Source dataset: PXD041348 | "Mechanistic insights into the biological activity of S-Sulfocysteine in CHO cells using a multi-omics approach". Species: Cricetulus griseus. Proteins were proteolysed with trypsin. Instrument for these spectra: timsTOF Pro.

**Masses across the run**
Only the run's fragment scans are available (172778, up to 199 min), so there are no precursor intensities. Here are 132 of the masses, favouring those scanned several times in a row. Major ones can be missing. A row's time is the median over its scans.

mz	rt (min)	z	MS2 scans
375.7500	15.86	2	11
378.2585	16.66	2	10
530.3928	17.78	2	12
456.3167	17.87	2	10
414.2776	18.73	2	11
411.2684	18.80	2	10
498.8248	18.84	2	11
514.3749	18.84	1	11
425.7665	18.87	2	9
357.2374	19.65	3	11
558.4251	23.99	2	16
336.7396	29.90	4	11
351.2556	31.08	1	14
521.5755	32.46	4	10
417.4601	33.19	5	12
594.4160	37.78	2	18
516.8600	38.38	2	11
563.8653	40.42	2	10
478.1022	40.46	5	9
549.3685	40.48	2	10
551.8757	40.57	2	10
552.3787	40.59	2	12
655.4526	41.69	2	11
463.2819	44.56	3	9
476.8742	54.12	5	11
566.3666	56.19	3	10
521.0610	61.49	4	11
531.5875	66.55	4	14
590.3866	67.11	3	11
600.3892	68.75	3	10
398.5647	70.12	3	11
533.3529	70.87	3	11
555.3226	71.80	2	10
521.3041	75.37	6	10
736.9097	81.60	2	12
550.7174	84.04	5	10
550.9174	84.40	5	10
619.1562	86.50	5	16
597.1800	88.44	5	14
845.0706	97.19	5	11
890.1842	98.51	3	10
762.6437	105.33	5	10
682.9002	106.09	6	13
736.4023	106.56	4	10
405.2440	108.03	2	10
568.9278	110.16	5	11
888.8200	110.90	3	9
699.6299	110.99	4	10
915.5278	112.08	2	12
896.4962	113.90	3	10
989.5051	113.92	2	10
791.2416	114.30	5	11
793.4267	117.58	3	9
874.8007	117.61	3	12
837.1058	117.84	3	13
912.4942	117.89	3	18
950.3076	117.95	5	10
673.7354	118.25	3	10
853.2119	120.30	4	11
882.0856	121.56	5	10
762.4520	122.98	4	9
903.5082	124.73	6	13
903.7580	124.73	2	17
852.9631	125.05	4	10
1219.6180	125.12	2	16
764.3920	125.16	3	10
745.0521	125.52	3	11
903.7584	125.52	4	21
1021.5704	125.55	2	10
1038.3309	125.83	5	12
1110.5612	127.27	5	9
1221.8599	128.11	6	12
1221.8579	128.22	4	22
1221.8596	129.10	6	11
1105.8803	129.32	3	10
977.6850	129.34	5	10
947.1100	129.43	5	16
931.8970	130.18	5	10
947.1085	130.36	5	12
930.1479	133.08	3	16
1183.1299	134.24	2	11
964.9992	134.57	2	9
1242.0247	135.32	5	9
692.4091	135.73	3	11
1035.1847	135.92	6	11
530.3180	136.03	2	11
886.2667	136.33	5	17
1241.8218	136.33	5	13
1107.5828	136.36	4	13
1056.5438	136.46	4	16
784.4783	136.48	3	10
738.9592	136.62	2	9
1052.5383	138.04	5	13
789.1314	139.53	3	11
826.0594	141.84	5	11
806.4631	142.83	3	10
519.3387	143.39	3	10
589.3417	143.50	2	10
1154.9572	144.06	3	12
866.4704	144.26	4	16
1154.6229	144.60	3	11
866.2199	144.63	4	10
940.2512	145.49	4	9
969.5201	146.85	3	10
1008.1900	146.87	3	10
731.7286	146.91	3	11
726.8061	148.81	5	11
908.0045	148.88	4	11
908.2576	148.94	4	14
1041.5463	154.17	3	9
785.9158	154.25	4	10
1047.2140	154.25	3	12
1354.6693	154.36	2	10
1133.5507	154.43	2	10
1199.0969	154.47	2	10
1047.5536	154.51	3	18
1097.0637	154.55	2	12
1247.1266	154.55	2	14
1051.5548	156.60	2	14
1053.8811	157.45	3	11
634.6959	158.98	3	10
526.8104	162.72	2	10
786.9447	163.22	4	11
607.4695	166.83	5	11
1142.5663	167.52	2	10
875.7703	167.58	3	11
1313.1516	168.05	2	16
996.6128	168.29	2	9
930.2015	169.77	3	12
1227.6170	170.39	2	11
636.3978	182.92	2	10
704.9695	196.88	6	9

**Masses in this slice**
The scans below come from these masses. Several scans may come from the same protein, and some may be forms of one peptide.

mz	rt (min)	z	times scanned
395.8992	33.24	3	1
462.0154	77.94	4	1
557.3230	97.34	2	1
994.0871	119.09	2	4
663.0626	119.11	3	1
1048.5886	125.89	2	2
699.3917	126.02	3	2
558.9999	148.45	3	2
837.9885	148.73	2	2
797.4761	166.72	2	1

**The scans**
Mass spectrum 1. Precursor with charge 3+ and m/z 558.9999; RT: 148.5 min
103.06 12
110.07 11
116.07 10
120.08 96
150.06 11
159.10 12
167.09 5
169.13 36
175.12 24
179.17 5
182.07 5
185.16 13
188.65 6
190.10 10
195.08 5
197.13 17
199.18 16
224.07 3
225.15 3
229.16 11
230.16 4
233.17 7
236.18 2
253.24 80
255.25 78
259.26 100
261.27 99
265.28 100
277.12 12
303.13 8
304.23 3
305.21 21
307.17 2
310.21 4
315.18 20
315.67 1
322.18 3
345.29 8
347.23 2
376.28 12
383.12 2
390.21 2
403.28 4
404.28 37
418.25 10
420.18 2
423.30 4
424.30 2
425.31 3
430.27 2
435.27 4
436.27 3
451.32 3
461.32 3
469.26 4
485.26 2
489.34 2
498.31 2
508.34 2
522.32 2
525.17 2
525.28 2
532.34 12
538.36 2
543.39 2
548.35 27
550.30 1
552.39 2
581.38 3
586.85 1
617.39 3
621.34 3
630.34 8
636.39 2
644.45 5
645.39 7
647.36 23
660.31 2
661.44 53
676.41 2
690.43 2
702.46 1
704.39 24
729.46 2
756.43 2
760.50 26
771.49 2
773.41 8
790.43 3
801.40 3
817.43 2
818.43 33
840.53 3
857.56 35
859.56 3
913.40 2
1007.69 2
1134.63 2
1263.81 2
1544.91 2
Likeliest peptide: (tmtpro)-VQDGNPVILLFR 99%
From: Aladin (Aaas, G3HV48)
Labelled peaks: {"175.12": "y1", "435.27": "y3", "548.35": "y4", "661.44": "y5", "760.50": "y6", "857.56": "y7", "404.28": "b1", "532.34": "b2", "647.36": "b3", "704.39": "b4", "818.43": "b5", "840.53": "y7-NH3", "630.34": "b3-NH3", "801.40": "b5-NH3", "376.28": "a1", "310.21": "int. PVI", "423.30": "int. PVIL", "120.08": "imm. F", "305.21": "cleaved tag"}

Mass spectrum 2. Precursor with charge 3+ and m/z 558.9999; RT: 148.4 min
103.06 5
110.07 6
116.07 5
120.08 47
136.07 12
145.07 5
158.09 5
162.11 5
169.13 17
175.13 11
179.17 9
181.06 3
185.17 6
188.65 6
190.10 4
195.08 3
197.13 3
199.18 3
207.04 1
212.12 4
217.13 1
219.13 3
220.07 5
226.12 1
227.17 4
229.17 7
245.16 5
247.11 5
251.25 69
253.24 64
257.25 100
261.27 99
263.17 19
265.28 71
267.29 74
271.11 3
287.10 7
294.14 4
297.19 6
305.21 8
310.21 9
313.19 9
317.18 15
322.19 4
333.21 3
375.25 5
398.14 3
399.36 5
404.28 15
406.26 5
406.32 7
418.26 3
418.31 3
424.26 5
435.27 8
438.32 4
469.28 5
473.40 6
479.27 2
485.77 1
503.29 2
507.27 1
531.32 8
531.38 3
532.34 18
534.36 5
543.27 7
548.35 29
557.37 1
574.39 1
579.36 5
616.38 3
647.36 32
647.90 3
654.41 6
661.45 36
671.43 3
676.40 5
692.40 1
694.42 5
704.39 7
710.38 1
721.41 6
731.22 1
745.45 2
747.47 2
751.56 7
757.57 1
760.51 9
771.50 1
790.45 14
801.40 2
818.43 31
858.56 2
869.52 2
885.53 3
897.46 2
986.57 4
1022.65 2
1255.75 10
Same precursor as scan 1 and at about the same time. Recurring here: that scan's b2, b3, b4, b5, y3, y4, y5 and y6.
Likeliest peptide: (tmtpro)-VQDGNPVILLFR 99%
From: Aladin (Aaas, G3HV48)
Labelled peaks: {"322.19": "y2", "435.27": "y3", "548.35": "y4", "661.45": "y5", "760.51": "y6", "404.28": "b1", "532.34": "b2", "647.36": "b3", "704.39": "b4", "818.43": "b5", "531.32": "y4-NH3", "801.40": "b5-NH3", "310.21": "int. PVI", "120.08": "imm. F"}

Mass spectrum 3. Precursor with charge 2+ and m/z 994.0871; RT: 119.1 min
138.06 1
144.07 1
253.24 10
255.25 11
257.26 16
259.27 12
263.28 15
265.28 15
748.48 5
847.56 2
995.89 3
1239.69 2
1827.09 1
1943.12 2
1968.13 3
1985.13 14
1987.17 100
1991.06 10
Likeliest peptide: (tmtpro)-VYNASSTIVPSLK(tmtpro) 60%
From: Aladin (Aaas, G3HV48), if the peptide is right
Labelled peaks: {"748.48": "y4", "847.56": "y5", "1239.69": "b9", "1987.17": "prec"}

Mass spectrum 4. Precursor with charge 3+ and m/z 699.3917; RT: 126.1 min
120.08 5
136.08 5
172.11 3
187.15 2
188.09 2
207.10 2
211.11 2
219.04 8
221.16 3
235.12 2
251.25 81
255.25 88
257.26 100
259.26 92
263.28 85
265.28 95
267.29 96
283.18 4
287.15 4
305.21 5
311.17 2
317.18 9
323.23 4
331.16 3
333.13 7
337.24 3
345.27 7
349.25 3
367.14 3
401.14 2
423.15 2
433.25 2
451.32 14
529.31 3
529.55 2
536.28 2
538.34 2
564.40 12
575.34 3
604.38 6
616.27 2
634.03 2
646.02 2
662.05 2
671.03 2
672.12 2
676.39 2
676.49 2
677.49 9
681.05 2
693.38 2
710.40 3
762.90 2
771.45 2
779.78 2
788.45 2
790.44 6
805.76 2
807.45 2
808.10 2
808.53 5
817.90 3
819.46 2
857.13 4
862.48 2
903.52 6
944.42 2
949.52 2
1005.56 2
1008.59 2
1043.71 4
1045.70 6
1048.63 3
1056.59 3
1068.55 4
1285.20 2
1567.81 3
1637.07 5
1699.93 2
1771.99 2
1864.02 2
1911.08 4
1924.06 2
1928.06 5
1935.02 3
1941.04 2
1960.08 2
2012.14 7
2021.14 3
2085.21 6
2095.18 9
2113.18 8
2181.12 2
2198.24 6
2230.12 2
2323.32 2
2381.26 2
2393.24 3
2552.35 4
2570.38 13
Likeliest peptide: (tmtpro)-GGGVTNLLWSPDGSK(tmtpro) 90%
From: Aladin (Aaas, G3HV48)
Labelled peaks: {"451.32": "y1", "538.34": "y2", "710.40": "y4", "807.45": "y5", "575.34": "b4", "676.39": "b5", "790.44": "b6", "903.52": "b7", "693.38": "y4-NH3", "305.21": "cleaved tag"}

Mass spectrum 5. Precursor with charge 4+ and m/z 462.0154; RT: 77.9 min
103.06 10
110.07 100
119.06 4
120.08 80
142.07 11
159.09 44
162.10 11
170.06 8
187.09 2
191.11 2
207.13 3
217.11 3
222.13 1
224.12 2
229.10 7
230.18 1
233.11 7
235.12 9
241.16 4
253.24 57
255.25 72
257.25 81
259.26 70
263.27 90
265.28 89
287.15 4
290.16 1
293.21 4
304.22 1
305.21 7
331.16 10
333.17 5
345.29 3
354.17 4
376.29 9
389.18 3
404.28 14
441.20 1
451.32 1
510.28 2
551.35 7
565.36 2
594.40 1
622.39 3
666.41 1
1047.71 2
Likeliest peptide: (tmtpro)-VFAWHPHTNK(tmtpro) 98%
From: Aladin (Aaas, G3HV48)
Labelled peaks: {"451.32": "y1", "565.36": "y2", "666.41": "y3", "404.28": "b1", "551.35": "b2", "622.39": "b3", "376.29": "a1", "594.40": "a3", "110.07": "imm. H", "120.08": "imm. F", "159.09": "imm. W", "305.21": "cleaved tag"}

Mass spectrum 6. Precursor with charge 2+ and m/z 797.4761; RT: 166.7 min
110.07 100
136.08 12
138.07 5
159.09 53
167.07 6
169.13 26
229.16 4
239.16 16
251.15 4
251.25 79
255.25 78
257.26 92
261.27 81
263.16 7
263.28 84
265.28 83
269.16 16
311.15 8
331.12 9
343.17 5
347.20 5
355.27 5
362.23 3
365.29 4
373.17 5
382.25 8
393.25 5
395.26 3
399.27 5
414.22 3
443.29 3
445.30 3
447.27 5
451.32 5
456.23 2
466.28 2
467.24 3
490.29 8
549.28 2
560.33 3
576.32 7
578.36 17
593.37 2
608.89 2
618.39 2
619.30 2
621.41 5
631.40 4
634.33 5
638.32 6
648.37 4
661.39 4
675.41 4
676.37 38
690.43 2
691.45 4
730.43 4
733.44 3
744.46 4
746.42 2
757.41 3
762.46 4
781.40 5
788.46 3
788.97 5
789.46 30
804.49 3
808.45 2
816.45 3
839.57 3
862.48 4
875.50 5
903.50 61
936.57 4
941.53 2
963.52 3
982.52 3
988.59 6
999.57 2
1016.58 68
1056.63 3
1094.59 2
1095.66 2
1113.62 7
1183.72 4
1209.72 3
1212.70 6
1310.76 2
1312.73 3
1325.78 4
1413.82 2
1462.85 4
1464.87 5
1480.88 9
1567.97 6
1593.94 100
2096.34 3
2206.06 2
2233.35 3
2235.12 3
Likeliest peptide: (tmtpro)-GQWINLPVLHL 99%
From: Aladin (Aaas, G3HV48)
Labelled peaks: {"269.16": "y2", "382.25": "y3", "578.36": "y5", "691.45": "y6", "490.29": "b2", "676.37": "b3", "789.46": "b4", "903.50": "b5", "1016.58": "b6", "1113.62": "b7", "1212.70": "b8", "1325.78": "b9", "1462.85": "b10", "251.15": "y2-H2O", "999.57": "b6-NH3", "648.37": "a3", "875.50": "a5", "988.59": "a6", "788.46": "prec-H2O^2+", "788.97": "prec-NH3^2+", "1593.94": "prec", "447.27": "int. PVLH", "110.07": "imm. H", "159.09": "imm. W"}

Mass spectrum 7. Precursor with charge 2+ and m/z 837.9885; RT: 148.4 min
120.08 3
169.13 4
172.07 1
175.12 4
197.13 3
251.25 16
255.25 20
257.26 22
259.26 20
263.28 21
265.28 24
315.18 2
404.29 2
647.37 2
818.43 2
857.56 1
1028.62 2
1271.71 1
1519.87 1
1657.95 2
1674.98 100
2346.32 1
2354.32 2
The same neutral mass as scan 1, in a different charge state and at about the same time. Shared peaks include scan 1's b1, b3, b5, y1 and y7.
Likeliest peptide: (tmtpro)-VQDGNPVILLFR 90%
From: Aladin (Aaas, G3HV48)
Labelled peaks: {"175.12": "y1", "857.56": "y7", "1028.62": "y9", "1271.71": "y11", "404.29": "b1", "647.37": "b3", "818.43": "b5", "1674.98": "prec", "120.08": "imm. F"}

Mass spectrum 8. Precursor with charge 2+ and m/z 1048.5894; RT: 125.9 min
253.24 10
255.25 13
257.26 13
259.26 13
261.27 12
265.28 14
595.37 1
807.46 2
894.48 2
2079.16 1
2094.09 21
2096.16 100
Likeliest peptide: (tmtpro)-GGGVTNLLWSPDGSK(tmtpro) 60%
From: Aladin (Aaas, G3HV48), if the peptide is right
Labelled peaks: {"595.37": "y3", "807.46": "y5", "894.48": "y6", "2096.16": "prec"}

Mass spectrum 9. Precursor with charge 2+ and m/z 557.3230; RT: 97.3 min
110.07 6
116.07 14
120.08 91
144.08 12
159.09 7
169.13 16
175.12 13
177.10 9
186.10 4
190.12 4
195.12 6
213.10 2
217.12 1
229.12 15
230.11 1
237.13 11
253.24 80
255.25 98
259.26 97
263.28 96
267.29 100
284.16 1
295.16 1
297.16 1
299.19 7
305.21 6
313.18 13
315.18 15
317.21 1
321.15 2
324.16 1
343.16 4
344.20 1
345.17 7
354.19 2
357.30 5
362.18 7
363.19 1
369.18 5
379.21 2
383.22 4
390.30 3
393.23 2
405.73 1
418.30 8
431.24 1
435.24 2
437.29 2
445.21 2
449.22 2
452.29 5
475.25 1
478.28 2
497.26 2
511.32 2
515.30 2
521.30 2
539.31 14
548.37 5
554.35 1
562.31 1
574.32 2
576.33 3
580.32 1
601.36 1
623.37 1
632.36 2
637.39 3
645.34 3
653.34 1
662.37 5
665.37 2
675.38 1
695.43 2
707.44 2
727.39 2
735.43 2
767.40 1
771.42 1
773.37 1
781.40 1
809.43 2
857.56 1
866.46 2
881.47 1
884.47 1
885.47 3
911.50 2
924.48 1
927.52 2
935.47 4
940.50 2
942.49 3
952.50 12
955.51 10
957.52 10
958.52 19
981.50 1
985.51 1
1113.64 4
Likeliest peptide: (tmtpro)-FSPVFGR 95%
From: Aladin (Aaas, G3HV48)
Labelled peaks: {"175.12": "y1", "379.21": "y3", "478.28": "y4", "662.37": "y6", "452.29": "b1", "539.31": "b2", "735.43": "b4", "362.18": "y3-NH3", "645.34": "y6-NH3", "521.30": "b2-H2O", "511.32": "a2", "1113.64": "prec", "120.08": "imm. F", "305.21": "cleaved tag"}

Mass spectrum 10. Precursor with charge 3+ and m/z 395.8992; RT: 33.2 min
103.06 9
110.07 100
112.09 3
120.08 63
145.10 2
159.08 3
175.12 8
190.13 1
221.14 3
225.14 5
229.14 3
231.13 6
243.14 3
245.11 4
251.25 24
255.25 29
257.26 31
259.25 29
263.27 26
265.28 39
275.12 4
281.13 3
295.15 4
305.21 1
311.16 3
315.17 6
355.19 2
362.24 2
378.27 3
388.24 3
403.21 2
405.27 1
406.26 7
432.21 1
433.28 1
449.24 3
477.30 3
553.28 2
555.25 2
Likeliest peptide: (tmtpro)-TAFIHHR 90%
From: Aladin (Aaas, G3HV48)
Labelled peaks: {"175.12": "y1", "449.24": "y3", "355.19": "y5^2+", "406.26": "b1", "477.30": "b2", "295.15": "y2-NH3", "432.21": "y3-NH3", "378.27": "a1", "110.07": "imm. H", "120.08": "imm. F", "305.21": "cleaved tag"}

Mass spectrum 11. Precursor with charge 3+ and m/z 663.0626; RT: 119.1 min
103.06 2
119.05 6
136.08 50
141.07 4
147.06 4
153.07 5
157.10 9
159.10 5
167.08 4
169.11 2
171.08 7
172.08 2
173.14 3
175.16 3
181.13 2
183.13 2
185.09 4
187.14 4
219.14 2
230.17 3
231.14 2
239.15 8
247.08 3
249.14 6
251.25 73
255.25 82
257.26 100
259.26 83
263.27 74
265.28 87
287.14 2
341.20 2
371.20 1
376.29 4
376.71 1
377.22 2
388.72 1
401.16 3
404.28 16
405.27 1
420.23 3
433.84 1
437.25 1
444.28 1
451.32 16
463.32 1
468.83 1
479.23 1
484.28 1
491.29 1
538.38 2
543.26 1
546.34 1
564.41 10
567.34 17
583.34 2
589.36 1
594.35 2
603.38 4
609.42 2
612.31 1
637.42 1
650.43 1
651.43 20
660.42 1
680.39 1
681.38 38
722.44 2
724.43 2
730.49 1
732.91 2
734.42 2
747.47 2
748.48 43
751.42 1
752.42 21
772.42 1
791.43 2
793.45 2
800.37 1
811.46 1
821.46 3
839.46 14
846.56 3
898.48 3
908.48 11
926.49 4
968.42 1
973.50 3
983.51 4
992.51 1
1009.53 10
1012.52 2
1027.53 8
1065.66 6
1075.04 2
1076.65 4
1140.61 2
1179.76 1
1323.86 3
Likeliest peptide: (tmtpro)-VYNASSTIVPSLK(tmtpro) 99%
From: Aladin (Aaas, G3HV48)
Labelled peaks: {"451.32": "y1", "564.41": "y2", "651.43": "y3", "748.48": "y4", "404.28": "b1", "567.34": "b2", "681.38": "b3", "752.42": "b4", "839.46": "b5", "926.49": "b6", "1027.53": "b7", "1140.61": "b8", "734.42": "b4-H2O", "908.48": "b6-H2O", "376.29": "a1", "724.43": "a4", "811.46": "a5", "136.08": "imm. Y"}

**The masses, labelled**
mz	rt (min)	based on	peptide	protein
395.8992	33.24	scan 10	(tmtpro)-TAFIHHR	Aaas
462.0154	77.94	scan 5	(tmtpro)-VFAWHPHTNK(tmtpro)	Aaas
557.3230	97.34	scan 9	(tmtpro)-FSPVFGR	Aaas
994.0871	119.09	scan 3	(tmtpro)-VYNASSTIVPSLK(tmtpro) (uncertain)	Aaas, if the peptide is right
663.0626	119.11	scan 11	(tmtpro)-VYNASSTIVPSLK(tmtpro)	Aaas
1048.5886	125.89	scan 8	(tmtpro)-GGGVTNLLWSPDGSK(tmtpro) (uncertain)	Aaas, if the peptide is right
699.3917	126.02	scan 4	(tmtpro)-GGGVTNLLWSPDGSK(tmtpro)	Aaas
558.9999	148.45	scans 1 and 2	(tmtpro)-VQDGNPVILLFR	Aaas
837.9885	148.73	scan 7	(tmtpro)-VQDGNPVILLFR	Aaas
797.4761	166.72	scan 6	(tmtpro)-GQWINLPVLHL	Aaas

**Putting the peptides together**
- Scans 1, 2, 4, 5, 6, 7, 9, 10 and 11: 7 peptides of Aladin (Aaas, G3HV48). These scans cover residues 40-50, 67-73, 156-165, 177-189, 287-301, 421-432 and 494-500 of its 546 residues. Scans 3 and 8 may belong here too.